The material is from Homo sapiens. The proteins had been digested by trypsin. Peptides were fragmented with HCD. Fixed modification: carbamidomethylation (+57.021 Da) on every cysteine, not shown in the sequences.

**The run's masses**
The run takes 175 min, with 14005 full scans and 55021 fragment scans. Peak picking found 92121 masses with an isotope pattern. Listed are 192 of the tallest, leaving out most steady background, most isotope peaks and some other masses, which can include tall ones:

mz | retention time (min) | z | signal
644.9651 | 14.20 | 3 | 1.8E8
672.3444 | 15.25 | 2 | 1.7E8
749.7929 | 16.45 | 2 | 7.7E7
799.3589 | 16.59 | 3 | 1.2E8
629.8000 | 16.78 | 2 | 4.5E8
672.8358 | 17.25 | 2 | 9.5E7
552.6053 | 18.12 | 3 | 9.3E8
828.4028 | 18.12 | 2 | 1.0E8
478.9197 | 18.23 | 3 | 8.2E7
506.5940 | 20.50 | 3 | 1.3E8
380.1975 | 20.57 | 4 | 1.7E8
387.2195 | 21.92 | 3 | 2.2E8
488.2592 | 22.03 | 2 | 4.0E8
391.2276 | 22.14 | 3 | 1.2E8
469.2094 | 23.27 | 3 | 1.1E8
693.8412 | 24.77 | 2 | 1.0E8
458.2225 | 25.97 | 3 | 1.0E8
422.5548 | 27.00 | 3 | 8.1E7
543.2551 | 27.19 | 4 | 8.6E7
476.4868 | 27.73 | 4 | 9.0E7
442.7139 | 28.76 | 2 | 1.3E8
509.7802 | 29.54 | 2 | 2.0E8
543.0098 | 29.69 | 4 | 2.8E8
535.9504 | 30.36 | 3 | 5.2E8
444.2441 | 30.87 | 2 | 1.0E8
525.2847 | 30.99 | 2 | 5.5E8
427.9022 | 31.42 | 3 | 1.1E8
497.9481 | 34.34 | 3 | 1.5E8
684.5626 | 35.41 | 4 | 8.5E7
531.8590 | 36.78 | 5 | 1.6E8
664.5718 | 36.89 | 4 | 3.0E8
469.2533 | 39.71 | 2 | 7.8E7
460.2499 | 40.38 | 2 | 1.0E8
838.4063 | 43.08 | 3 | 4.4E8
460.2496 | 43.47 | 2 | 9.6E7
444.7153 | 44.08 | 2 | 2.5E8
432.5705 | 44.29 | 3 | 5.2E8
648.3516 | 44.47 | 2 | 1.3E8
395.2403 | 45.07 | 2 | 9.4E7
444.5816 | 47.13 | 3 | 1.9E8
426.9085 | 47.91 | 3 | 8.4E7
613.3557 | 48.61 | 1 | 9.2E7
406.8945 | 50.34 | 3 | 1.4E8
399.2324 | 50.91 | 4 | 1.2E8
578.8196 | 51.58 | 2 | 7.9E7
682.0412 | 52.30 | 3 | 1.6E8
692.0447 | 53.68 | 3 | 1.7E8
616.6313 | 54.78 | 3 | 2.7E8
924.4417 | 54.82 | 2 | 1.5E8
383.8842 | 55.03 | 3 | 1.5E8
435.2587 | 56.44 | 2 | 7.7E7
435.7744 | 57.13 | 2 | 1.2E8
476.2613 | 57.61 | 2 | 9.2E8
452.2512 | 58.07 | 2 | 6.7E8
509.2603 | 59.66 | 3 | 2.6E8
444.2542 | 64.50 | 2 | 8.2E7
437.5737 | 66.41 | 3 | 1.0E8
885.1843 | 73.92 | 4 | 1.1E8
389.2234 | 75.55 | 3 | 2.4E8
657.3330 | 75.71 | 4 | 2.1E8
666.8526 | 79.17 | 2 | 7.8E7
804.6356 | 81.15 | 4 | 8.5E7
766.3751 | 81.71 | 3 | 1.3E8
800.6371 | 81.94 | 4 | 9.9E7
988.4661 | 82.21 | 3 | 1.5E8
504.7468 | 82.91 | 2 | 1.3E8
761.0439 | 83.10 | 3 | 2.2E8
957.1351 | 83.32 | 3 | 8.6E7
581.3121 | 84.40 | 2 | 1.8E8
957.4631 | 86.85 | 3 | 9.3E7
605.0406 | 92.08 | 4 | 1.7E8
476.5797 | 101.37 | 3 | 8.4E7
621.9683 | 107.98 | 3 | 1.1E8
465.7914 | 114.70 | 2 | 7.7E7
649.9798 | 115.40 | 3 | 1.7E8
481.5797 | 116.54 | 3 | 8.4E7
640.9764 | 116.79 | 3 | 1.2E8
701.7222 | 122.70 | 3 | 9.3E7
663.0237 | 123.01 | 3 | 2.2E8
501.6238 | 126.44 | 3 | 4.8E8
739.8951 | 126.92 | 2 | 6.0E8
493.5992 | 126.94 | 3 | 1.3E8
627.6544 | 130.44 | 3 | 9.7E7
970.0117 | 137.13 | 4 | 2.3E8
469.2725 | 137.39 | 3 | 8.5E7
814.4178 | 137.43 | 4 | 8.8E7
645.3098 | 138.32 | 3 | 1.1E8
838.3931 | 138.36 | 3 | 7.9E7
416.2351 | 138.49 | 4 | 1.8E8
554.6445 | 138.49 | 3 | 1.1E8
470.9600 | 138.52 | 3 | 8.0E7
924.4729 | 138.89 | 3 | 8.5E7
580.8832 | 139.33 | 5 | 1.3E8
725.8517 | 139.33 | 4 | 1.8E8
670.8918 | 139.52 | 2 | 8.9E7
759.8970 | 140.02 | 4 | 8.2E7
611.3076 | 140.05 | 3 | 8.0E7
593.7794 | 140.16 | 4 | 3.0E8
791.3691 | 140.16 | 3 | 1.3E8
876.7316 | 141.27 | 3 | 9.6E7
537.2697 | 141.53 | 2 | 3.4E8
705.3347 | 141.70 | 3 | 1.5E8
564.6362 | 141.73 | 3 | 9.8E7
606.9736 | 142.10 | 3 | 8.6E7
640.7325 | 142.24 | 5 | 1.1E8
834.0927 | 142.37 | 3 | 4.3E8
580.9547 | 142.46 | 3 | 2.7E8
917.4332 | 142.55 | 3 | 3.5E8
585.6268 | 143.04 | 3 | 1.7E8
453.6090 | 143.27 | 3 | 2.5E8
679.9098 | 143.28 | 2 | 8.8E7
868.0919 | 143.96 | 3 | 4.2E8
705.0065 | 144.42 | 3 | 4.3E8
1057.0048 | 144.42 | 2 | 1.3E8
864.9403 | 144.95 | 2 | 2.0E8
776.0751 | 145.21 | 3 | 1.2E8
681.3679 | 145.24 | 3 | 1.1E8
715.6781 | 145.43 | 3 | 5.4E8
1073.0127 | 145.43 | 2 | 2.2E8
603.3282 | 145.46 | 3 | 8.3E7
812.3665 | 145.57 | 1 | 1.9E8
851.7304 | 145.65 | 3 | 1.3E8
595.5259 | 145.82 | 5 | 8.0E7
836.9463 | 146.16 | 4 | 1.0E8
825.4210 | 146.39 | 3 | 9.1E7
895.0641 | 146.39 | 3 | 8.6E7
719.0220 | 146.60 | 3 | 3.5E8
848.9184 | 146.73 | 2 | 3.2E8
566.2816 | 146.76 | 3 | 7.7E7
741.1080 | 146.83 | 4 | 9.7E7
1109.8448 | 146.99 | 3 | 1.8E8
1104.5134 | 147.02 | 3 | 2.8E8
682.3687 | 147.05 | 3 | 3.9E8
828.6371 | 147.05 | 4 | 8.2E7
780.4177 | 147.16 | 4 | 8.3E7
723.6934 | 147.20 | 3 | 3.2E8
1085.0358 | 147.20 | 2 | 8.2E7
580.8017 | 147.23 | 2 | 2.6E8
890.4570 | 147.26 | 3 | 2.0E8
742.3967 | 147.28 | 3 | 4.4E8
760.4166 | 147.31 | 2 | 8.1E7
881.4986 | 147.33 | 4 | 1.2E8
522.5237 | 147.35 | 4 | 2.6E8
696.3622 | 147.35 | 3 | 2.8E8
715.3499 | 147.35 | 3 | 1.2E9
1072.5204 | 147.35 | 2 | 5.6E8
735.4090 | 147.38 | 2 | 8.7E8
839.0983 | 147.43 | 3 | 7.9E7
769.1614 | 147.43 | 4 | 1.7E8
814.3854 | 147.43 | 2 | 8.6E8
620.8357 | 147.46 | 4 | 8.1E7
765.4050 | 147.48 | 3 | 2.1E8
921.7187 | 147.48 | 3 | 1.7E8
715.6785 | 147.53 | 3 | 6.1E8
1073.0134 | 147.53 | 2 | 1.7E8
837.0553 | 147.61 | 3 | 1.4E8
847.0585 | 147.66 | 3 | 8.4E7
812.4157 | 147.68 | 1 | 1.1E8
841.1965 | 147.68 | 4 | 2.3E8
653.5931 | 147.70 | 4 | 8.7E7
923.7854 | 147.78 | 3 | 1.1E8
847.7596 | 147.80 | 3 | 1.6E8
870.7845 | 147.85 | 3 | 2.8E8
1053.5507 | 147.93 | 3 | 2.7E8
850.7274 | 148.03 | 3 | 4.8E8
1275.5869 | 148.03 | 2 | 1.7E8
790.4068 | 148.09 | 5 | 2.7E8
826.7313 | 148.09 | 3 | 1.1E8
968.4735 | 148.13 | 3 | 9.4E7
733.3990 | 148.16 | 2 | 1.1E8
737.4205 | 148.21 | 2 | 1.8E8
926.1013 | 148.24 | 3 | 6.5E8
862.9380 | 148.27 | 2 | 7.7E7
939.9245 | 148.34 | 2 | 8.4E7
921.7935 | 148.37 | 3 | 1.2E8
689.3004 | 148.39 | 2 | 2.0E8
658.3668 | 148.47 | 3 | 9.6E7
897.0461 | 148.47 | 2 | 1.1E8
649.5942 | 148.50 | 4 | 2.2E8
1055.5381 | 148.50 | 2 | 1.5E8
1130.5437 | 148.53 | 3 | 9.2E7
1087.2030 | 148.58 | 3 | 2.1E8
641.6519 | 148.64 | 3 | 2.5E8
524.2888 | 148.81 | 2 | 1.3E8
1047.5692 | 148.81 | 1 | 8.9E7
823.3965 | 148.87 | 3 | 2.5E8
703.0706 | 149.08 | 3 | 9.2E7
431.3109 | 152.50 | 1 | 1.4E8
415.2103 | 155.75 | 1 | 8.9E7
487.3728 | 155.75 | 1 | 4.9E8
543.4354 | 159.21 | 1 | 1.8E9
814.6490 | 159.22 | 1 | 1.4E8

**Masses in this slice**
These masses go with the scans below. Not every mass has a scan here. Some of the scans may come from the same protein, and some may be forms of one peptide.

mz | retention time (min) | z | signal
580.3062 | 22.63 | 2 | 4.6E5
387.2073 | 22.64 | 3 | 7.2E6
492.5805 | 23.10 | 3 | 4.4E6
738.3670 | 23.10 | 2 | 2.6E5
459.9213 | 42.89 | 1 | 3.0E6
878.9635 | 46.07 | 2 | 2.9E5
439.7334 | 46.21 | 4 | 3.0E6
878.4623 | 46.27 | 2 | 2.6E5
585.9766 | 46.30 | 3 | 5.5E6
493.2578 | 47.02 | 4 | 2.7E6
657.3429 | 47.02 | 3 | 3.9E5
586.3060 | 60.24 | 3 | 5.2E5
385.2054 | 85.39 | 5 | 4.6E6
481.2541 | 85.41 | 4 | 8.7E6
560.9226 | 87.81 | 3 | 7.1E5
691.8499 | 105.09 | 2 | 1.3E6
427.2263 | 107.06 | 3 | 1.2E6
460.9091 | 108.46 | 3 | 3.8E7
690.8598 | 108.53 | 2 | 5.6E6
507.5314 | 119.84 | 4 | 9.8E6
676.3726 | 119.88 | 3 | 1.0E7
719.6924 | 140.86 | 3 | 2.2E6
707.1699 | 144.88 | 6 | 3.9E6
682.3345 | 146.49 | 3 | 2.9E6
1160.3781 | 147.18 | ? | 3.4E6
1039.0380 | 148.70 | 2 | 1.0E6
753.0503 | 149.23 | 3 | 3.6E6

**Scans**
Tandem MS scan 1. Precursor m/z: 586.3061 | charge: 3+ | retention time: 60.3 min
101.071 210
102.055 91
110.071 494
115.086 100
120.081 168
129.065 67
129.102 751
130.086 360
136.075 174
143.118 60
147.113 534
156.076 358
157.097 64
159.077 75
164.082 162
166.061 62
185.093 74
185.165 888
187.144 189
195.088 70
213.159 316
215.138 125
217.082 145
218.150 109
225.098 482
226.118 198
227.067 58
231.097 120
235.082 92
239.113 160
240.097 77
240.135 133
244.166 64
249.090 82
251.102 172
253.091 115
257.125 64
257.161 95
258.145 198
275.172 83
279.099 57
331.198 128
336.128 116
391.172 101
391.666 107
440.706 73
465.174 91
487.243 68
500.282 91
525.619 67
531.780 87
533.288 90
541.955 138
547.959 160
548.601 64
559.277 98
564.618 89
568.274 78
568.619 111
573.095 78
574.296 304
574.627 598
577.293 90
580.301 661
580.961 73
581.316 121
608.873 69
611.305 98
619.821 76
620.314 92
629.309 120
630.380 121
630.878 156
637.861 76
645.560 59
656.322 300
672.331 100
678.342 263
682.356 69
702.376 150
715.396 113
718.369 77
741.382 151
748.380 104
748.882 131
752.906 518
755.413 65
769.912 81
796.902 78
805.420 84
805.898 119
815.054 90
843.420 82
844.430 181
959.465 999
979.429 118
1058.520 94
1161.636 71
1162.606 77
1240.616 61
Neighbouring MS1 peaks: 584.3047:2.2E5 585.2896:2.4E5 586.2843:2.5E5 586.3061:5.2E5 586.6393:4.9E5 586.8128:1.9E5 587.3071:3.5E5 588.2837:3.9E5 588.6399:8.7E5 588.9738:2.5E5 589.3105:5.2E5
Assigned peaks: 101.07 is imm Q; 102.06 is imm E; 110.07 is imm H; 120.08 is imm F; 129.10 is y(1)-H2O; 130.09 is y(1)-NH3; 147.11 is y(1); 225.10 is a(2); 235.08 is b(2)-H2O; 253.09 is b(2); 257.16 is y(2)-H2O; 258.15 is y(2)-NH3; 275.17 is y(2); 336.13 is b(3)-H2O; 465.17 is b(4)-H2O; 500.28 is y(4); 531.78 is y(9)++; 547.96 is y(14)+++; 577.29 is b(10)-NH3++; 580.30 is prec-H2O+++; 581.32 is y(10)++; 620.31 is b(11)-H2O++; 629.31 is b(11)++; 637.86 is y(11)++; 702.38 is y(12)++; 752.91 is y(13)++; 796.90 is b(14)-H2O++; 805.90 is b(14)++; 1161.64 is y(10); 1240.62 is b(11)-NH3
Possible sequences:
1. N[+0.9840]HTEIVFARTSPQQK, probability 99%
Source protein: Sodium/potassium-transporting ATPase subunit alpha-3 (ATP1A3, P13637) (or a close relative)

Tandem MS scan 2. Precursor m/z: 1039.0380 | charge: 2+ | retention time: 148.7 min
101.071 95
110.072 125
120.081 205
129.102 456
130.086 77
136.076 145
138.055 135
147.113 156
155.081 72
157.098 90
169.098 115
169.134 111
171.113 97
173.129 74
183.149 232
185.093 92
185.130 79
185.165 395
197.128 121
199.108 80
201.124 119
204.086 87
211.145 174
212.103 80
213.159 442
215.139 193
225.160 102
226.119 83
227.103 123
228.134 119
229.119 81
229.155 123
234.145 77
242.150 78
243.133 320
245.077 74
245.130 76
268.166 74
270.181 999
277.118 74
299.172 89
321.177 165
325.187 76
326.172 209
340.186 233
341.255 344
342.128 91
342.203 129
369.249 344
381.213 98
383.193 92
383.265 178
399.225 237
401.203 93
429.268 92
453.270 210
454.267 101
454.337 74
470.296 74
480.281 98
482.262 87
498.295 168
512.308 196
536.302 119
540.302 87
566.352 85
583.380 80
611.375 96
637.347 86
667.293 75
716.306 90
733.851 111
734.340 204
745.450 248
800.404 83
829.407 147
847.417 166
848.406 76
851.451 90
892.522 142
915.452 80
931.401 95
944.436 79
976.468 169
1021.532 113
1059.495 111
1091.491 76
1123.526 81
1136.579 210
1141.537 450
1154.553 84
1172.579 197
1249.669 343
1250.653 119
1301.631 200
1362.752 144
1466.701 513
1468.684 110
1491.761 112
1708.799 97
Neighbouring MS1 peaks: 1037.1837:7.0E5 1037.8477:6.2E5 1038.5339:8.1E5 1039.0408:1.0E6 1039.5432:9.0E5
Assigned peaks: 120.08 is imm F; 136.08 is imm Y; 185.17 is a(2); 213.16 is b(2); 270.18 is b(3); 277.12 is y(2)-H2O; 326.17 is internal PLD; 340.19 is internal LEP; 341.26 is a(4); 342.13 is internal DPE; 342.20 is internal VLE; 369.25 is b(4); 383.27 is internal IGVL; 399.23 is internal GVLE; 453.27 is internal LEPL; 536.30 is y(4); 583.38 is a(6); 611.38 is b(6); 637.35 is y(5); 667.29 is internal PLDPED; 733.85 is y(12)++; 800.40 is y(6); 915.45 is y(7); 1123.53 is y(9)-H2O; 1141.54 is y(9); 1466.70 is y(12); 1708.80 is y(14)
Possible sequences:
1. VIGVLEPLDPEDYTKLEF, probability 95%
Source protein: Elongation factor G, mitochondrial (GFM1, Q96RP9)

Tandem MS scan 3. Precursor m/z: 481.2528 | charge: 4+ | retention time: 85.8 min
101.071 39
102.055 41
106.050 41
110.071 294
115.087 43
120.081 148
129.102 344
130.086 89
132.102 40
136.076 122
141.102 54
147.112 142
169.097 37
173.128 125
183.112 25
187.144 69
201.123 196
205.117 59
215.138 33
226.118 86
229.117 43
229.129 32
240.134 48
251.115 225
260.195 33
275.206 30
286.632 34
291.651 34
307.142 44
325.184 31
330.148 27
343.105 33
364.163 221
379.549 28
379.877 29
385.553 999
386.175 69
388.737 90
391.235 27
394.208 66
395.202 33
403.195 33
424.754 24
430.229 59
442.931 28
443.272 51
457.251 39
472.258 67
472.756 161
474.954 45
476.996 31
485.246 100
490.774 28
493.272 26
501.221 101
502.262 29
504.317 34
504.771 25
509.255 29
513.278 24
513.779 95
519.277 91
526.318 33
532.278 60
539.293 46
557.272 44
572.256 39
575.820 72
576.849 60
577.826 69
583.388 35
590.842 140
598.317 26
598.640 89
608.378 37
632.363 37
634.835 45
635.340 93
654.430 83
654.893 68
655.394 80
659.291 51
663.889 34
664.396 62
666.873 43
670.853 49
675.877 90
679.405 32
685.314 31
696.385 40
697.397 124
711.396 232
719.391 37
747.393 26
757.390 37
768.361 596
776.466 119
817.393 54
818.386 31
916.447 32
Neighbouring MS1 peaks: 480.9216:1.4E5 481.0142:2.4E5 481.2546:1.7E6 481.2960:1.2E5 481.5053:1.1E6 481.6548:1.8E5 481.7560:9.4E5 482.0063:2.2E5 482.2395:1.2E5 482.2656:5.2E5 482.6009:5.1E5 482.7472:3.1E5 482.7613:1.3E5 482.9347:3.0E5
Assigned peaks: 110.07 is imm H; 129.10 is y(1)-H2O; 130.09 is y(1)-NH3; 141.10 is internal PA-CO; 147.11 is y(1); 169.10 is internal PA; 173.13 is internal IS-CO; 183.11 is internal IS-H2O; 201.12 is internal IS; 229.12 is internal DL; 251.12 is y(4)++; 286.63 is y(5)++; 291.65 is b(6)++; 307.14 is y(2); 330.15 is y(6)++; 364.16 is y(3); 385.55 is y(10)+++; 386.18 is b(4); 457.25 is a(5); 477.00 is prec-NH3++++; 485.25 is b(5); 501.22 is y(4); 519.28 is b(10)++; 539.29 is b(16)+++; 572.26 is y(5); 575.82 is b(11)++; 577.83 is y(10)++; 632.36 is b(12)++; 635.34 is y(11)++; 659.29 is y(6); 666.87 is b(13)-H2O++; 670.85 is y(12)++; 675.88 is b(13)++; 711.40 is b(14)++; 719.39 is y(13)++; 768.36 is b(8)
Possible sequences:
1. GGDRVPADLRIISAHGCK, probability 90%
Source protein: Sodium/potassium-transporting ATPase subunit alpha-3 (ATP1A3, P13637)

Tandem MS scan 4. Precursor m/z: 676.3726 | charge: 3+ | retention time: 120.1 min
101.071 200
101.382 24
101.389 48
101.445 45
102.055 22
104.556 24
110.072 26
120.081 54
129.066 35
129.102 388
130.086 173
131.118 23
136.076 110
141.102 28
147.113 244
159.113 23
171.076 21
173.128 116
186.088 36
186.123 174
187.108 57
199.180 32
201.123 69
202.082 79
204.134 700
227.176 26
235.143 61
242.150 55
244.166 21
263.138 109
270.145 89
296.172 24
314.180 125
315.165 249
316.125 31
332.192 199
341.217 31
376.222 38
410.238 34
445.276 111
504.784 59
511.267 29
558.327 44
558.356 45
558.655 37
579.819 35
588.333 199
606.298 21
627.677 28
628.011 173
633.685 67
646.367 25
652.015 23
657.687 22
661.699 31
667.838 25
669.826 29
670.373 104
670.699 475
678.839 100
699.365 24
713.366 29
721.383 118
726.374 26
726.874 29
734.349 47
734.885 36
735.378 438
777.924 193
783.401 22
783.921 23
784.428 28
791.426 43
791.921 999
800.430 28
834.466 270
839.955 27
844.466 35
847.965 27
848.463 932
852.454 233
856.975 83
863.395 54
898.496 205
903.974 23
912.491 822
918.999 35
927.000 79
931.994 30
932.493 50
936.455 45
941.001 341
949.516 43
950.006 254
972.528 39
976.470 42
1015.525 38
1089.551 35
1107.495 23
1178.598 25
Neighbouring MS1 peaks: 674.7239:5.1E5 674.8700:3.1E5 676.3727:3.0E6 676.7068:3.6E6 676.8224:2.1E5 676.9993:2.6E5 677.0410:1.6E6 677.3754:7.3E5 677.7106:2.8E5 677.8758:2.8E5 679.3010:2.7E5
Assigned peaks: 101.07 is a(2); 102.06 is imm E; 129.07 is b(2); 129.10 is y(1)-H2O; 130.09 is y(1)-NH3; 147.11 is y(1); 186.09 is internal QG; 186.12 is y(2)-H2O; 187.11 is y(2)-NH3; 199.18 is internal IL-CO; 204.13 is y(2); 227.18 is internal IL; 242.15 is internal LQ; 314.18 is y(3)-H2O; 315.17 is y(3)-NH3; 332.19 is y(3); 445.28 is y(4); 504.78 is b(9)++; 558.36 is y(5); 579.82 is y(10)-NH3++; 588.33 is y(10)++; 633.69 is y(16)+++; 669.83 is b(12)-H2O++; 670.37 is prec-H2O+++; 670.70 is prec-NH3+++; 678.84 is b(12)++; 726.37 is b(13)-H2O++; 726.87 is b(13)-H2O++ 13C; 735.38 is b(13)++; 783.40 is b(14)-NH3++; 791.92 is b(14)++; 839.96 is b(15)-NH3++; 848.46 is b(15)++; 852.45 is b(8); 903.97 is b(16)-NH3++; 912.49 is b(16)++; 931.99 is b(17)-H2O++; 932.49 is b(17)-NH3++; 941.00 is b(17)++
Possible sequences:
1. GAPERILDRCSTILLQGK, probability 99%
Source protein: Sodium/potassium-transporting ATPase subunit alpha-3 (ATP1A3, P13637)

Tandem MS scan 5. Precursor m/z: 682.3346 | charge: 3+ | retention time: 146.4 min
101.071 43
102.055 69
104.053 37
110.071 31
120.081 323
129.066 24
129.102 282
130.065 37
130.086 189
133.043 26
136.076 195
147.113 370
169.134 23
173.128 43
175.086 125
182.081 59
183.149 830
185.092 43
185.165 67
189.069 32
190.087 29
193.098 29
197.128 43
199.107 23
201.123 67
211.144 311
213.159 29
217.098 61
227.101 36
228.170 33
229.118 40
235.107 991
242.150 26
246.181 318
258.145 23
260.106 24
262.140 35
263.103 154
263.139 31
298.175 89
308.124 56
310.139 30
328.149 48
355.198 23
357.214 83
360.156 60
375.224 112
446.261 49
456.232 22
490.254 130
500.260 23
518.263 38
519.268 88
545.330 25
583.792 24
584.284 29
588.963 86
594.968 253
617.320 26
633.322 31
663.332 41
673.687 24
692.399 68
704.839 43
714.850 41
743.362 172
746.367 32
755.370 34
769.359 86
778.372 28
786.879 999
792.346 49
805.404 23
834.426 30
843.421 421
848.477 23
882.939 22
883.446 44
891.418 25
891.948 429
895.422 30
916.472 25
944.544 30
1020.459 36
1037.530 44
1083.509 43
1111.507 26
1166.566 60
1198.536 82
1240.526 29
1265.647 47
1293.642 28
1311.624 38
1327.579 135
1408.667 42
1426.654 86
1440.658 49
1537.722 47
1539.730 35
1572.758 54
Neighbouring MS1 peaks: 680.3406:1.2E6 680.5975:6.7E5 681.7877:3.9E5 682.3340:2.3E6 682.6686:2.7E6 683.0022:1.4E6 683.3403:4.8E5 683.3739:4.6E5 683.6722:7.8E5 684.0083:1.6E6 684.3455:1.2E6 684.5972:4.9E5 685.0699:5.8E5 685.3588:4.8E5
Assigned peaks: 102.06 is imm E; 120.08 is imm F; 129.10 is y(1)-H2O; 130.09 is y(1)-NH3; 136.08 is imm Y; 147.11 is y(1); 173.13 is internal LS-CO; 183.15 is internal PL-CO; 201.12 is internal LS; 211.14 is internal PL; 228.17 is y(2)-H2O; 229.12 is internal VE; 235.11 is a(2); 246.18 is y(2); 258.15 is internal LSG; 263.10 is b(2); 263.14 is internal YV; 298.18 is internal PLS; 308.12 is internal SGY; 355.20 is internal PLSG; 357.21 is y(3)-H2O; 360.16 is b(3); 375.22 is y(3); 490.25 is y(4); 518.26 is internal PLSGY; 519.27 is y(8)++; 583.79 is y(9)++; 594.97 is y(15)+++; 633.32 is y(10)++; 714.85 is y(11)++; 743.36 is y(12)++; 778.37 is b(13)++; 786.88 is y(13)++; 834.43 is y(14)-H2O++; 843.42 is y(14)++; 882.94 is y(15)-H2O++; 883.45 is y(15)-H2O++ 13C; 891.95 is y(15)++; 1037.53 is y(8); 1166.57 is y(9); 1265.65 is y(10); 1537.72 is b(13)-H2O; 1572.76 is y(13)
Possible sequences:
1. DFPLSGYVELRYDDEVK, probability 99%
Source protein: NADH dehydrogenase [ubiquinone] iron-sulfur protein 3, mitochondrial (NDUFS3, O75489)

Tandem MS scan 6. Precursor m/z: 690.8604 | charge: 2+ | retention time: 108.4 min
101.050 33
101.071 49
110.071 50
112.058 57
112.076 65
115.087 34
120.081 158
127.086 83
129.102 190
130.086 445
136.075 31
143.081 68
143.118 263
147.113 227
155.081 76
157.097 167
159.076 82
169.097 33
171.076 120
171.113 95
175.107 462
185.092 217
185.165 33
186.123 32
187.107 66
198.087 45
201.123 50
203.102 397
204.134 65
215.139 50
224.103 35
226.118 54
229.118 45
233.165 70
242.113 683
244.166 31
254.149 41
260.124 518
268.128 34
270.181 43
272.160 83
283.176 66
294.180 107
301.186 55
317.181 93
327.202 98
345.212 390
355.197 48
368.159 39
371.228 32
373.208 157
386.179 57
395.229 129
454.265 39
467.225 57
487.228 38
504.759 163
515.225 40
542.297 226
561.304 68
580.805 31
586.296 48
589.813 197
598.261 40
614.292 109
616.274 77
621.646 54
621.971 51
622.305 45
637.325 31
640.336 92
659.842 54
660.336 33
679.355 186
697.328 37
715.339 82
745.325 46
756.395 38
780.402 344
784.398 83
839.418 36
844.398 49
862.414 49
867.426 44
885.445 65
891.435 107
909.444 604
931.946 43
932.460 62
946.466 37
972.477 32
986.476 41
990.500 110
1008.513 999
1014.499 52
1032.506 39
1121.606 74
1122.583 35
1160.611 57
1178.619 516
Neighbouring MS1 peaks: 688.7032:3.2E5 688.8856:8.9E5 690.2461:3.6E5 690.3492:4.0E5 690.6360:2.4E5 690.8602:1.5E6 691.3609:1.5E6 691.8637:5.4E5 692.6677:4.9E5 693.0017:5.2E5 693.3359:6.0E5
Assigned peaks: 110.07 is imm H; 120.08 is imm F; 129.10 is y(1)-H2O; 130.09 is y(1)-NH3; 143.12 is internal GI-CO; 147.11 is y(1); 159.08 is internal TG; 171.11 is internal GI; 175.11 is a(2); 185.09 is b(2)-H2O; 201.12 is internal VE-CO; 203.10 is b(2); 229.12 is internal VE; 242.11 is b(3)-H2O; 254.15 is internal TGI-H2O; 260.12 is b(3); 270.18 is internal GIV; 272.16 is internal TGI; 294.18 is y(2); 345.21 is a(4); 355.20 is b(4)-H2O; 368.16 is internal ETH; 371.23 is internal TGIV; 373.21 is b(4); 386.18 is internal THF; 395.23 is y(3); 454.27 is b(5)-H2O; 467.23 is internal VETH; 487.23 is internal THFT; 504.76 is y(8)++; 515.23 is internal ETHF; 542.30 is y(4); 561.30 is y(9)++; 580.81 is y(10)-H2O++; 589.81 is y(10)++; 640.34 is y(11)++; 679.36 is y(5); 780.40 is y(6); 839.42 is b(8); 891.44 is y(7)-H2O; 909.44 is y(7); 990.50 is y(8)-H2O; 1008.51 is y(8); 1121.61 is y(9); 1160.61 is y(10)-H2O; 1178.62 is y(10)
Possible sequences:
1. TTGIVETHFTFK, probability 99%
Source protein: Guanine nucleotide-binding protein G(i) subunit alpha-1 (GNAI1, P63096) (or a close relative)

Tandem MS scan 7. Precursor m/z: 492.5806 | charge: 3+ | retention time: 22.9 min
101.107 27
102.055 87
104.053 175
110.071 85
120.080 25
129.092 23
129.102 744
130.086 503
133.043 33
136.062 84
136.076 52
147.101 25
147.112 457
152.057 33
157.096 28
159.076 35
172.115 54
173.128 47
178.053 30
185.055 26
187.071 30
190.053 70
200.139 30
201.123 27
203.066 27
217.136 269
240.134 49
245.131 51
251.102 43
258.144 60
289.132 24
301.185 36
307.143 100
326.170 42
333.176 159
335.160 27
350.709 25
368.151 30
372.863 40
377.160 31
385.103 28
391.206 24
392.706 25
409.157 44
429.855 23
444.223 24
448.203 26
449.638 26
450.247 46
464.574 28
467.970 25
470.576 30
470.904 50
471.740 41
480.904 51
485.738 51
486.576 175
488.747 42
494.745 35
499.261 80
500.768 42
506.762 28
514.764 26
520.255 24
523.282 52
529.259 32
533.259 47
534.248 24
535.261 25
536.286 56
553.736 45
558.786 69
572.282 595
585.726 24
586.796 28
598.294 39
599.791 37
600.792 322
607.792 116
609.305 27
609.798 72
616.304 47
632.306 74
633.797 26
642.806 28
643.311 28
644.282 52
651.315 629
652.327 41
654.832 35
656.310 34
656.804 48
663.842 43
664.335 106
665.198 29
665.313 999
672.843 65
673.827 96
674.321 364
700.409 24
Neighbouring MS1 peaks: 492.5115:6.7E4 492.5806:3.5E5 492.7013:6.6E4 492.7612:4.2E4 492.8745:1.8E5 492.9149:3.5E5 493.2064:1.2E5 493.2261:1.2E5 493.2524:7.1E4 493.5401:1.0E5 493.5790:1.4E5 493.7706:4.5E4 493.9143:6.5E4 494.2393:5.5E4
Assigned peaks: 101.11 is imm K; 102.06 is imm E; 104.05 is imm M; 129.10 is y(1)-H2O; 130.09 is y(1)-NH3; 147.11 is y(1); 159.08 is internal GE-CO; 187.07 is internal GE; 217.14 is a(2); 245.13 is b(2); 258.14 is y(2)-H2O; 307.14 is b(5)-NH3++; 333.18 is y(3); 372.86 is y(9)+++; 448.20 is y(4); 450.25 is b(7)++; 471.74 is y(8)-H2O++; 486.58 is prec-H2O+++; 499.26 is internal IDRN; 514.76 is b(8)++; 558.79 is y(9)++; 572.28 is b(9)++; 600.79 is b(10)++; 607.79 is y(10)-NH3++; 616.30 is y(10)++; 656.31 is b(11)-H2O++; 656.80 is b(11)-NH3++; 663.84 is y(11)-H2O++; 664.34 is y(11)-NH3++; 665.31 is b(11)++; 672.84 is y(11)++
Possible sequences:
1. MIDRNLREDGEK, probability 99%
Source protein: Guanine nucleotide-binding protein G(i) subunit alpha-1 (GNAI1, P63096) (or a close relative)

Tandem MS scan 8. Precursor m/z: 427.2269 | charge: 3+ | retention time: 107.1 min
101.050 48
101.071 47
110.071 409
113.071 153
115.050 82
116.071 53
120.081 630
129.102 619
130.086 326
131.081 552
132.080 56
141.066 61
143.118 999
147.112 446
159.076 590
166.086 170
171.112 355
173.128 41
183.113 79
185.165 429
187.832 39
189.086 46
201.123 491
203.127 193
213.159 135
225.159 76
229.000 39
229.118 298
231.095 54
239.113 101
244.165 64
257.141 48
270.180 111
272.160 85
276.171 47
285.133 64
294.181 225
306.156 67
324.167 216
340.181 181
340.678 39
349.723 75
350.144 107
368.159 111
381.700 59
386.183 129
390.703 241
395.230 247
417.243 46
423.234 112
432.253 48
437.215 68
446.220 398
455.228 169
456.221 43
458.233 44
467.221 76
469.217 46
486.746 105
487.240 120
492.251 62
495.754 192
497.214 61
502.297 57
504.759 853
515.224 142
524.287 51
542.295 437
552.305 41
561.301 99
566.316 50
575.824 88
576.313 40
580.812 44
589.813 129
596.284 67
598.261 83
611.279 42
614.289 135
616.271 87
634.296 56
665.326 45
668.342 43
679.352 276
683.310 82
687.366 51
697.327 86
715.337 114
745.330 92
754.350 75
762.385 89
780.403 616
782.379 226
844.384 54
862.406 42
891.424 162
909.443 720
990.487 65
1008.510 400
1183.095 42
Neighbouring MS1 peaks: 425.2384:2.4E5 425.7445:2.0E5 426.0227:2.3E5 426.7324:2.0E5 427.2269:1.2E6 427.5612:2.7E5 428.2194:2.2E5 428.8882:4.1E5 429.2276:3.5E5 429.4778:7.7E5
Relative to scan 6, this peptide measures about 101.05 Da lighter. The peaks in common include scan 6's y(4), y(5), y(6), y(7), y(8), y(8)++, y(9)++ and y(10)++. Moved by the same mass: scan 6's b(3) to 159.08 (b(2) here), b(4) to 272.16 (b(3) here).
Assigned peaks: 110.07 is imm H; 120.08 is imm F; 129.10 is y(1)-H2O; 130.09 is y(1)-NH3; 131.08 is a(2); 141.07 is b(2)-H2O; 143.12 is internal GI-CO; 147.11 is y(1); 159.08 is b(2); 171.11 is internal GI; 185.17 is internal IV-CO; 201.12 is internal VE-CO; 213.16 is internal IV; 229.12 is internal VE; 231.10 is internal ET; 239.11 is internal TH; 244.17 is a(3); 257.14 is internal HF-CO; 270.18 is internal GIV; 272.16 is b(3); 276.17 is y(2)-H2O; 285.13 is internal HF; 294.18 is y(2); 340.18 is y(5)++; 381.70 is y(6)-H2O++; 386.18 is internal THF; 390.70 is y(6)++; 395.23 is y(3); 446.22 is y(7)-H2O++; 455.23 is y(7)++; 467.22 is internal VETH; 495.75 is y(8)-H2O++; 504.76 is y(8)++; 515.22 is internal ETHF; 524.29 is y(4)-H2O; 542.30 is y(4); 561.30 is y(9)++; 580.81 is y(10)-H2O++; 589.81 is y(10)++; 679.35 is y(5); 762.39 is y(6)-H2O; 780.40 is y(6); 891.42 is y(7)-H2O; 909.44 is y(7); 1008.51 is y(8)
Possible sequences:
1. TGIVETHFTFK, probability 99%
Source protein: Guanine nucleotide-binding protein G(i) subunit alpha-1 (GNAI1, P63096) (or a close relative)

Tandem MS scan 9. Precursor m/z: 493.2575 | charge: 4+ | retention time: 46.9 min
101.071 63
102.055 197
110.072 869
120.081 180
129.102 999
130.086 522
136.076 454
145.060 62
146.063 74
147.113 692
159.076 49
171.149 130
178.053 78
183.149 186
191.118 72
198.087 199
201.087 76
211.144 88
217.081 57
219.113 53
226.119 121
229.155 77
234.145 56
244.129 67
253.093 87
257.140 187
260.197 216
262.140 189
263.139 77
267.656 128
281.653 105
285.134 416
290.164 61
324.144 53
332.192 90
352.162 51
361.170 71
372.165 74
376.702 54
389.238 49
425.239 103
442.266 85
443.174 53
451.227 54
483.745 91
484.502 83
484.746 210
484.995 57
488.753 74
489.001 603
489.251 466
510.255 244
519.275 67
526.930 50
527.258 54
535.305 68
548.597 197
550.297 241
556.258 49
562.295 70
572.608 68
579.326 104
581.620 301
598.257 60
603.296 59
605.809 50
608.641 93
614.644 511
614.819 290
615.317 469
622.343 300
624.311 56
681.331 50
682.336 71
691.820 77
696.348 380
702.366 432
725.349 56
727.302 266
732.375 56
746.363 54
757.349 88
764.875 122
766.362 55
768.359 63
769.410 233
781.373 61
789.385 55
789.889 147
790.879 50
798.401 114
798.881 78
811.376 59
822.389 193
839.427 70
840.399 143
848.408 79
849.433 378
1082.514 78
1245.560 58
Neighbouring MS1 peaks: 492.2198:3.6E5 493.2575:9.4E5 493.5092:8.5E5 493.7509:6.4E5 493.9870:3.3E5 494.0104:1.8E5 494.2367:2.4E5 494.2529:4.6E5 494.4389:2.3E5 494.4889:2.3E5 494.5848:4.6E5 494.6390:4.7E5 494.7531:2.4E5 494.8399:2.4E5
Assigned peaks: 102.06 is imm E; 110.07 is imm H; 129.10 is y(1)-H2O; 130.09 is y(1)-NH3; 136.08 is imm Y; 145.06 is internal GS; 147.11 is y(1); 211.14 is b(2)-NH3; 244.13 is y(2)-H2O; 253.09 is internal DH; 262.14 is y(2); 281.65 is b(5)-NH3++; 290.16 is b(5)++; 352.16 is internal VDH; 425.24 is b(4)-NH3; 442.27 is b(4); 451.23 is internal VVDH; 488.75 is prec-H2O++++; 489.00 is prec-NH3++++; 489.25 is prec-NH3++++ 13C; 510.26 is y(13)+++; 519.28 is y(5); 548.60 is y(14)+++; 550.30 is y(10)++; 562.30 is b(5)-NH3; 579.33 is b(5); 581.62 is y(15)+++; 605.81 is y(11)-H2O++; 608.64 is b(16)+++; 614.64 is y(16)+++; 614.82 is y(11)++; 696.35 is y(12)++; 746.36 is b(13)-NH3++; 764.88 is y(13)++; 789.89 is b(14)-NH3++; 798.40 is b(14)++; 822.39 is y(14)++
Possible sequences:
1. KVVDHYENPRNVGSLDK, probability 99%
Source protein: Iron-sulfur cluster assembly enzyme ISCU (ISCU, Q9H1K1)

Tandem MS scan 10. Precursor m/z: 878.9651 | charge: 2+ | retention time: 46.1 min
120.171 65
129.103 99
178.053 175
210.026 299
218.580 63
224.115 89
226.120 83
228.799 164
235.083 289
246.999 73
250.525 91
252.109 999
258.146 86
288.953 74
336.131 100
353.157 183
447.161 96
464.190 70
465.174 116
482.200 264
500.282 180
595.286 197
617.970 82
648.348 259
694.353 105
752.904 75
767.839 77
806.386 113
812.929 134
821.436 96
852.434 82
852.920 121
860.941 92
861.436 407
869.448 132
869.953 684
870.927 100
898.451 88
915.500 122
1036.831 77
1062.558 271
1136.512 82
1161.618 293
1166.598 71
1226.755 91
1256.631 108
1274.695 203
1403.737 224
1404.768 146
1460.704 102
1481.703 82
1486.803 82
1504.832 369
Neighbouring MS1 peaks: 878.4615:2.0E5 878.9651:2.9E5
Assigned peaks: 129.10 is y(1)-H2O; 224.12 is a(2); 226.12 is internal PQ; 235.08 is b(2)-NH3; 252.11 is b(2); 258.15 is y(2)-NH3; 336.13 is b(3)-NH3; 353.16 is b(3); 464.19 is b(4)-H2O; 465.17 is b(4)-NH3; 482.20 is b(4); 500.28 is y(4); 595.29 is b(5); 694.35 is b(6); 752.90 is y(13)++; 812.93 is y(14)-NH3++; 821.44 is y(14)++; 869.45 is prec-H2O++; 869.95 is prec-NH3++; 915.50 is y(8); 1062.56 is y(9); 1161.62 is y(10); 1256.63 is b(11); 1403.74 is y(12); 1486.80 is y(13)-H2O; 1504.83 is y(13)
Possible sequences:
1. NHTEIVFARTSPQQK picked at isotope +1, probability 99%
Source protein: Sodium/potassium-transporting ATPase subunit alpha-3 (ATP1A3, P13637) (or a close relative)

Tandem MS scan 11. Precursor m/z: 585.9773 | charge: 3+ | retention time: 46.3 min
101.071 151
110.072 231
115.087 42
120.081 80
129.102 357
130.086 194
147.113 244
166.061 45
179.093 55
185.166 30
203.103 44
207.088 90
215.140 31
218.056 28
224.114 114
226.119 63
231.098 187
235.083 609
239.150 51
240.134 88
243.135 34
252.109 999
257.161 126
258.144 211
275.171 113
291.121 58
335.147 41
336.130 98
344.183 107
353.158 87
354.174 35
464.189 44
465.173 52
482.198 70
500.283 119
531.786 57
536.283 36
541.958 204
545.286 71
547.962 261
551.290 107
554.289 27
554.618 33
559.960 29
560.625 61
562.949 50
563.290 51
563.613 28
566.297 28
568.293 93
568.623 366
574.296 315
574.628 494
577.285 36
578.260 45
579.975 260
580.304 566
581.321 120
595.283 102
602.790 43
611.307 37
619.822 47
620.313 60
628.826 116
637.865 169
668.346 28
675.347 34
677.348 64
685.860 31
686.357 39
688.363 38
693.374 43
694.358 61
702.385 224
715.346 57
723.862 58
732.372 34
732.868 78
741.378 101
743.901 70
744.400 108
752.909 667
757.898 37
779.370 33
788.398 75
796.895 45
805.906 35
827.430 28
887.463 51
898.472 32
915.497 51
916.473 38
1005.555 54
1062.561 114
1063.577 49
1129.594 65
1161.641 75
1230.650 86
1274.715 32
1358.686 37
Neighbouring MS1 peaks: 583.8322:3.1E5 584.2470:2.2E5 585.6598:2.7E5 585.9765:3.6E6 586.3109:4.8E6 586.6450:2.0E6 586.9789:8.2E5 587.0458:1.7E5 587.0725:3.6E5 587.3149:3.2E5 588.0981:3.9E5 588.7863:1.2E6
Compared with scan 1, this peptide measures about 0.99 Da lighter. Shared peaks include scan 1's y(4), y(9)++, y(10), y(10)++, y(11)++, y(12)++, y(13)++ and y(14)+++. Moved by the same mass, divided by the ion's charge: scan 1's b(2) to 252.11, b(11)++ to 628.83.
Assigned peaks: 101.07 is imm Q; 110.07 is imm H; 120.08 is imm F; 129.10 is y(1)-H2O; 130.09 is y(1)-NH3; 147.11 is y(1); 203.10 is internal TE-CO; 215.14 is internal EI-CO; 224.11 is a(2); 226.12 is internal PQ; 231.10 is internal TE; 235.08 is b(2)-NH3; 243.14 is internal EI; 252.11 is b(2); 257.16 is y(2)-H2O; 258.14 is y(2)-NH3; 275.17 is y(2); 335.15 is b(3)-H2O; 336.13 is b(3)-NH3; 344.18 is internal TEI; 353.16 is b(3); 354.17 is internal PQQ; 464.19 is b(4)-H2O; 465.17 is b(4)-NH3; 482.20 is b(4); 500.28 is y(4); 531.79 is y(9)++; 547.96 is y(14)+++; 578.26 is b(5)-NH3; 579.98 is prec-H2O+++; 580.30 is prec-NH3+++; 581.32 is y(10)++; 595.28 is b(5); 619.82 is b(11)-H2O++; 620.31 is b(11)-NH3++; 628.83 is b(11)++; 637.87 is y(11)++; 668.35 is b(12)-H2O++; 677.35 is b(12)++; 688.36 is y(6); 693.37 is y(12)-H2O++; 694.36 is b(6); 702.39 is y(12)++; 732.37 is b(13)-H2O++; 732.87 is b(13)-NH3++; 741.38 is b(13)++; 743.90 is y(13)-H2O++; 744.40 is y(13)-NH3++; 752.91 is y(13)++; 796.90 is b(14)-NH3++; 827.43 is y(7)-NH3; 898.47 is y(8)-NH3; 915.50 is y(8); 1062.56 is y(9); 1161.64 is y(10); 1274.72 is y(11)
Possible sequences:
1. NHTEIVFARTSPQQK, probability 99%
Source protein: Sodium/potassium-transporting ATPase subunit alpha-3 (ATP1A3, P13637) (or a close relative)

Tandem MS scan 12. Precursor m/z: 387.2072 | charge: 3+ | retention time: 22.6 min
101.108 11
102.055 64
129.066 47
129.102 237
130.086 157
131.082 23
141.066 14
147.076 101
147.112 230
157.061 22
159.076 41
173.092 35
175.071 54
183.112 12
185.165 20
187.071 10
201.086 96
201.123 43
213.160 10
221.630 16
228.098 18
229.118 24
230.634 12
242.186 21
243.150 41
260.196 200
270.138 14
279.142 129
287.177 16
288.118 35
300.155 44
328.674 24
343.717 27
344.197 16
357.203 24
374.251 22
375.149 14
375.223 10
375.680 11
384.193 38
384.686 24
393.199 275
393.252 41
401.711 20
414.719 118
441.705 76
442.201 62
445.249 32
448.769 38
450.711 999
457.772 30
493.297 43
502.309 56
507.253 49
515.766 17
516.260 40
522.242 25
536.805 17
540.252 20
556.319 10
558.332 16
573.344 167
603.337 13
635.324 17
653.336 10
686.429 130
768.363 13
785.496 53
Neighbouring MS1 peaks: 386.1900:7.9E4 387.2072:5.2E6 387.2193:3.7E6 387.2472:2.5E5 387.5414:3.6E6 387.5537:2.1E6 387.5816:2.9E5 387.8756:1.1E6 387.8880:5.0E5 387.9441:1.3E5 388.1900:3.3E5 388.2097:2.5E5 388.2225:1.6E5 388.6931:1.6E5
Assigned peaks: 101.11 is imm K; 102.06 is a(1); 129.10 is y(1)-H2O; 130.09 is y(1)-NH3; 147.11 is y(1); 201.12 is internal DL-CO; 221.63 is b(3)++; 229.12 is internal DL; 242.19 is y(2)-H2O; 260.20 is y(2); 270.14 is b(4)-H2O++; 279.14 is b(4)++; 375.22 is y(3); 384.19 is b(6)-H2O++; 384.69 is b(6)-NH3++; 393.20 is b(6)++; 441.71 is b(7)-H2O++; 442.20 is b(7)-NH3++; 450.71 is b(7)++; 507.25 is b(8)++; 540.25 is b(4)-NH3; 603.34 is y(5); 653.34 is b(5)-NH3; 768.36 is b(6)-NH3
Possible sequences:
1. ERRDLDDLK, probability 98%
Source protein: Sodium/potassium-transporting ATPase subunit alpha-3 (ATP1A3, P13637)
Apparently also in the isolation window: SSAEVIAQARK [z=3] - 175.07 is b(2); 374.25 is y(3); 375.15 is b(4); 502.31 is y(4); 573.34 is y(5); 686.43 is y(6); 785.50 is y(7)

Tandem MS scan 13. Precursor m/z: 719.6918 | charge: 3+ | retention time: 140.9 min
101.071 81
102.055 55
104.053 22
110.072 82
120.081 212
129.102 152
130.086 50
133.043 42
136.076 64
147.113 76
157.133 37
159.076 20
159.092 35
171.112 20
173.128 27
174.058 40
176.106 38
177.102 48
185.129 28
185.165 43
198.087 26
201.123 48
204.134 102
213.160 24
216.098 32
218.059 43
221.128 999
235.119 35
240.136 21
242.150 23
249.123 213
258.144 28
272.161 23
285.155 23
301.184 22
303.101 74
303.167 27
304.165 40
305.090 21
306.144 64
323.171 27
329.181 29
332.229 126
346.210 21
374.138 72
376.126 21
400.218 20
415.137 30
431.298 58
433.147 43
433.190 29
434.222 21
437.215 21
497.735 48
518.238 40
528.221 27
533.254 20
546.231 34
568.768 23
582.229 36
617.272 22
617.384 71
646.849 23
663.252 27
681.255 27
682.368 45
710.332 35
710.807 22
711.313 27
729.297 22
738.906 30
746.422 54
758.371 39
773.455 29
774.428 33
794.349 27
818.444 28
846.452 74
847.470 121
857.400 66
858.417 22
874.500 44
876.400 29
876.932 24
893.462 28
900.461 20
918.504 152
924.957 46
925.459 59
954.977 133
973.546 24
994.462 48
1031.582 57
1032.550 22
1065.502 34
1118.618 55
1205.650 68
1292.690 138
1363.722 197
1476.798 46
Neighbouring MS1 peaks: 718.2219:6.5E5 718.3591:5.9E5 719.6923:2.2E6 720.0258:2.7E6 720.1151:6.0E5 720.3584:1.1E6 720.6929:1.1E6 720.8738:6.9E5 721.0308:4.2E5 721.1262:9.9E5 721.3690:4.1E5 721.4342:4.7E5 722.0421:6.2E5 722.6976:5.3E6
Assigned peaks: 102.06 is imm E; 120.08 is imm F; 129.10 is y(1)-H2O; 130.09 is y(1)-NH3; 133.04 is imm C(cam); 147.11 is y(1); 157.13 is internal AI-CO; 159.08 is internal SA; 159.09 is imm W; 173.13 is internal SL-CO; 185.13 is internal AI; 198.09 is internal GSA-H2O; 201.12 is internal SL; 204.13 is y(2); 216.10 is internal GSA; 218.06 is internal GC; 221.13 is a(2); 249.12 is b(2); 272.16 is internal SAI; 305.09 is internal CGS; 306.14 is b(3); 329.18 is internal GSAI; 332.23 is y(3); 376.13 is internal CGSA; 431.30 is y(4); 646.85 is y(12)++; 663.25 is b(7)-H2O; 682.37 is y(13)++; 738.91 is y(14)++; 746.42 is y(6); 774.43 is y(15)++; 794.35 is b(8); 846.45 is y(17)++; 847.47 is y(7); 918.50 is y(8); 954.98 is y(19)++; 1031.58 is y(9); 1118.62 is y(10); 1205.65 is y(11); 1292.69 is y(12); 1363.72 is y(13); 1476.80 is y(14)
Possible sequences:
1. TFGCGSAIASSSLATEWVKGK, probability 99%
Source protein: Iron-sulfur cluster assembly enzyme ISCU (ISCU, Q9H1K1)

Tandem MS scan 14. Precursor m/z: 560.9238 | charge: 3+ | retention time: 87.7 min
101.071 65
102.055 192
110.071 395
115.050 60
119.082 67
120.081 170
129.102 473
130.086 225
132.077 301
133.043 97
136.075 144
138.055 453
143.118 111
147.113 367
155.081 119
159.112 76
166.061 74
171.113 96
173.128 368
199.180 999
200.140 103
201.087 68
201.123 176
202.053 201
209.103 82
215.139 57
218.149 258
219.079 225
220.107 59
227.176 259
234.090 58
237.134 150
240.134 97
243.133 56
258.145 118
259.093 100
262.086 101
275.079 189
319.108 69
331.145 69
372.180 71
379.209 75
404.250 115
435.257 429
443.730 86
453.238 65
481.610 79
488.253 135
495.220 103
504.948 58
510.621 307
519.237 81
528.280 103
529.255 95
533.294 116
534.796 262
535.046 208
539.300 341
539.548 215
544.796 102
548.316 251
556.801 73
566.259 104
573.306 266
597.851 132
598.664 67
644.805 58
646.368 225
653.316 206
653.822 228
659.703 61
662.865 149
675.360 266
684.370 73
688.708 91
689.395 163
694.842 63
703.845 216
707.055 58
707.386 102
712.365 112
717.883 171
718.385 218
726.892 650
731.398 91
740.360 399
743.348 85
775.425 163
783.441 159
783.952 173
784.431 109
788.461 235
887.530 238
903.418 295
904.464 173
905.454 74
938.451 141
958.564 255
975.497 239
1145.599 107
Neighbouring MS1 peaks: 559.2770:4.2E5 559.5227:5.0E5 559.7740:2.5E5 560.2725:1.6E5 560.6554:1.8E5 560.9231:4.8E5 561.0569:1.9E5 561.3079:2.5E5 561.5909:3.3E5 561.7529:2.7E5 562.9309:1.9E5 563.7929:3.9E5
Assigned peaks: 102.06 is imm E; 129.10 is y(1)-H2O; 130.09 is y(1)-NH3; 133.04 is imm C(cam); 147.11 is y(1); 258.15 is y(2)-H2O; 275.08 is b(2); 379.21 is y(6)-H2O++; 404.25 is y(3); 443.73 is y(7)-H2O++; 488.25 is y(8)++; 533.29 is y(4); 544.80 is y(9)++; 573.31 is y(10)++; 644.81 is y(11)-NH3++; 646.37 is y(5); 653.32 is y(11)++; 653.82 is y(11)++ 13C; 694.84 is y(12)-H2O++; 703.85 is y(12)++; 775.43 is y(6); 904.46 is y(7); 975.50 is y(8); 1145.60 is y(10)
Possible sequences:
1. NCTCGLAEELEKEK, probability 99%
Source protein: Anamorsin (CIAPIN1, Q6FI81)
Apparently also in the isolation window: LIEEVHAVVTVRDAK [z=3] - 218.15 is y(2); 227.18 is b(2); 689.40 is y(6); 788.46 is y(7); 887.53 is y(8); 958.56 is y(9)

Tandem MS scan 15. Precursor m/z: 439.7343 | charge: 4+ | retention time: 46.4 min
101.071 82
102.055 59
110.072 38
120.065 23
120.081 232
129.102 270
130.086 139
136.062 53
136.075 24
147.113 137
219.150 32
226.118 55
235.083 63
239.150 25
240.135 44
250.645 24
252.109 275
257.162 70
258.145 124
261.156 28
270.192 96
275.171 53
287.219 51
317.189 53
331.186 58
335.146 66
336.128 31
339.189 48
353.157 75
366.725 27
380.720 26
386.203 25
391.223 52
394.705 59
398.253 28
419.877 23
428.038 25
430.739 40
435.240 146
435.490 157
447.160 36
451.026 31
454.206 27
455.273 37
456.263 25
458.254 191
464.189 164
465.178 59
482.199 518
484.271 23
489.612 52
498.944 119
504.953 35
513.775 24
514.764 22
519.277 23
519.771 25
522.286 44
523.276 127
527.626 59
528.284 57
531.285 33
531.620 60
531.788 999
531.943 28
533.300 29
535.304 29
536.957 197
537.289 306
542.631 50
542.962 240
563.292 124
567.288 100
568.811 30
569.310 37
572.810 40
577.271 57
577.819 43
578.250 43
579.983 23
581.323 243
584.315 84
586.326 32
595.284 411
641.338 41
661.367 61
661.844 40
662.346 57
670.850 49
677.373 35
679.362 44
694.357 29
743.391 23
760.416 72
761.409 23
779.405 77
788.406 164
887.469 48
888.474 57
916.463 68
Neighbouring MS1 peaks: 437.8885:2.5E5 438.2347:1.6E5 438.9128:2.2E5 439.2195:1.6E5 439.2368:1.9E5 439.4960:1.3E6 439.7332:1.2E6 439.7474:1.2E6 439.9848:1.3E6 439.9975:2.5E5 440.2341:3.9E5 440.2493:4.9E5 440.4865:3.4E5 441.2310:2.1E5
The same neutral mass as scan 11, at another charge and at about the same time. Recurring here: scan 11's b(3), b(4), b(5), b(6), y(1), y(2), y(9)++ and y(10)++.
Assigned peaks: 101.07 is imm Q; 102.06 is imm E; 110.07 is imm H; 120.08 is imm F; 129.10 is y(1)-H2O; 130.09 is y(1)-NH3; 147.11 is y(1); 226.12 is internal PQ; 235.08 is b(2)-NH3; 250.65 is y(4)++; 252.11 is b(2); 257.16 is y(2)-H2O; 258.15 is y(2)-NH3; 275.17 is y(2); 335.15 is b(3)-H2O; 336.13 is b(3)-NH3; 353.16 is b(3); 386.20 is y(3)-NH3; 454.21 is a(4); 458.25 is y(8)++; 464.19 is b(4)-H2O; 465.18 is b(4)-NH3; 482.20 is b(4); 523.28 is y(9)-NH3++; 531.79 is y(9)++; 567.29 is a(5); 569.31 is y(5)-H2O; 572.81 is y(10)-NH3++; 577.27 is b(5)-H2O; 581.32 is y(10)++; 595.28 is b(5); 694.36 is b(6)
Possible sequences:
1. NHTEIVFARTSPQQK, probability 99%
Source protein: Sodium/potassium-transporting ATPase subunit alpha-3 (ATP1A3, P13637) (or a close relative)

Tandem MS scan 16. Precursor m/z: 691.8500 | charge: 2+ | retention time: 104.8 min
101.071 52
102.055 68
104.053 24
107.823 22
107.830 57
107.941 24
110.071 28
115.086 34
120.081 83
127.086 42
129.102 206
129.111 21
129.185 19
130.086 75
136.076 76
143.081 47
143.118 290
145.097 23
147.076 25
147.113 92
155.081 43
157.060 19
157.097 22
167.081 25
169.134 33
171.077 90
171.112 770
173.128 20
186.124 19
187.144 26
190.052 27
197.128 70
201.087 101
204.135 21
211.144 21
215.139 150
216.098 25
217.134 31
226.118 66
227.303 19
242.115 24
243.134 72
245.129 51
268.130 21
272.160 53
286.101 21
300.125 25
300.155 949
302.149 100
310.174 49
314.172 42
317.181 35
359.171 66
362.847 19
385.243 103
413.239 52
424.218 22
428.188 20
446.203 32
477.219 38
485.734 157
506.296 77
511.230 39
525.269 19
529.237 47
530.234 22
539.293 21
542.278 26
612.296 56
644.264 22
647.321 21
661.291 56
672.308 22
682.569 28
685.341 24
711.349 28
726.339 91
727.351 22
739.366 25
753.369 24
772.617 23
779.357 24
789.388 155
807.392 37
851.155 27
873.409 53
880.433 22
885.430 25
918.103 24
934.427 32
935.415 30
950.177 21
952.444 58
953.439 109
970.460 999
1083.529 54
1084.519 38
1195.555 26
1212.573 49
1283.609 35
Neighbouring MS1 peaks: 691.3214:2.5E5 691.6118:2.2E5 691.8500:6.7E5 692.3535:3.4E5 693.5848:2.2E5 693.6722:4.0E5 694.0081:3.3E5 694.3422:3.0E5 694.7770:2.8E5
Assigned peaks: 102.06 is imm E; 120.08 is imm F; 136.08 is imm Y; 143.12 is a(2); 171.11 is b(2); 201.09 is internal AE; 211.14 is internal IP; 215.14 is internal EI-CO; 216.10 is internal TN; 217.13 is internal PF-CO; 243.13 is internal EI; 245.13 is internal PF; 272.16 is a(3); 300.16 is b(3); 310.17 is y(2); 314.17 is internal AEI; 359.17 is internal PFN; 385.24 is a(4); 413.24 is b(4); 424.22 is y(3); 446.20 is internal PFNS; 477.22 is y(8)-NH3++; 485.73 is y(8)++; 525.27 is y(4); 542.28 is y(9)++; 612.30 is y(5); 661.29 is internal PFNSTN; 726.34 is y(6); 873.41 is y(7); 952.44 is y(8)-H2O; 953.44 is y(8)-NH3; 970.46 is y(8); 1195.56 is y(10)-NH3
Possible sequences:
1. VAEIPFNSTNKY, probability 99%
Source protein: Sodium/potassium-transporting ATPase subunit alpha-3 (ATP1A3, P13637) (or a close relative)

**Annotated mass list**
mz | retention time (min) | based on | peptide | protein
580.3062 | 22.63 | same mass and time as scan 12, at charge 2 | ERRDLDDLK | ATP1A3
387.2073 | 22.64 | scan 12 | ERRDLDDLK | ATP1A3
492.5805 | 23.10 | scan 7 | MIDRNLREDGEK | GNAI1 (or a close relative)
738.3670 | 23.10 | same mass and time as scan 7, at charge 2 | MIDRNLREDGEK | GNAI1 (or a close relative)
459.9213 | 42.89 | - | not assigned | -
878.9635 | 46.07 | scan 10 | NHTEIVFARTSPQQK picked at isotope +1 | ATP1A3 (or a close relative)
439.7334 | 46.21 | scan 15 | NHTEIVFARTSPQQK | ATP1A3 (or a close relative)
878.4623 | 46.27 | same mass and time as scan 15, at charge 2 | NHTEIVFARTSPQQK | ATP1A3 (or a close relative)
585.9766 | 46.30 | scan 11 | NHTEIVFARTSPQQK | ATP1A3 (or a close relative)
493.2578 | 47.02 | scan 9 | KVVDHYENPRNVGSLDK | ISCU
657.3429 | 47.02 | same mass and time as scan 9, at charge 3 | KVVDHYENPRNVGSLDK | ISCU
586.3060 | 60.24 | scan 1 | N[+0.9840]HTEIVFARTSPQQK | ATP1A3 (or a close relative)
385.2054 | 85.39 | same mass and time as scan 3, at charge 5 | GGDRVPADLRIISAHGCK | ATP1A3
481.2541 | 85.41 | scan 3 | GGDRVPADLRIISAHGCK | ATP1A3
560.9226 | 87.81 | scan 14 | NCTCGLAEELEKEK | CIAPIN1
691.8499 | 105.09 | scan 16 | VAEIPFNSTNKY | ATP1A3 (or a close relative)
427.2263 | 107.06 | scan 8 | TGIVETHFTFK | GNAI1 (or a close relative)
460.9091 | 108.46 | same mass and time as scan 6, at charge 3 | TTGIVETHFTFK | GNAI1 (or a close relative)
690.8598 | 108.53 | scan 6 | TTGIVETHFTFK | GNAI1 (or a close relative)
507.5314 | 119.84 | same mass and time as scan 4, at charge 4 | GAPERILDRCSTILLQGK | ATP1A3
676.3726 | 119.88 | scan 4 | GAPERILDRCSTILLQGK | ATP1A3
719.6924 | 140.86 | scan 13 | TFGCGSAIASSSLATEWVKGK | ISCU
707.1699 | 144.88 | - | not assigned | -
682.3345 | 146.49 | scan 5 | DFPLSGYVELRYDDEVK | NDUFS3
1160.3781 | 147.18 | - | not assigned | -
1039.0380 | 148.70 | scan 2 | VIGVLEPLDPEDYTKLEF | GFM1
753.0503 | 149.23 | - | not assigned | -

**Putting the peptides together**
- Scans 1, 3, 4, 10, 11, 12, 15 and 16: 5 peptides of Sodium/potassium-transporting ATPase subunit alpha-3 (ATP1A3, P13637). These scans cover residues 18-26, 185-202, 467-478, 499-516 and 674-688 of its 1013 residues. 2 of the peptides could also come from a close relative.
- Scans 6, 7 and 8: 3 peptides of Guanine nucleotide-binding protein G(i) subunit alpha-1 (GNAI1, P63096). These scans cover residues 18-29 and 181-192 of its 354 residues. Each could also come from a close relative.
- Scans 9 and 13: 2 peptides of Iron-sulfur cluster assembly enzyme ISCU (ISCU, Q9H1K1). These scans cover residues 38-54 and 92-112 of its 167 residues.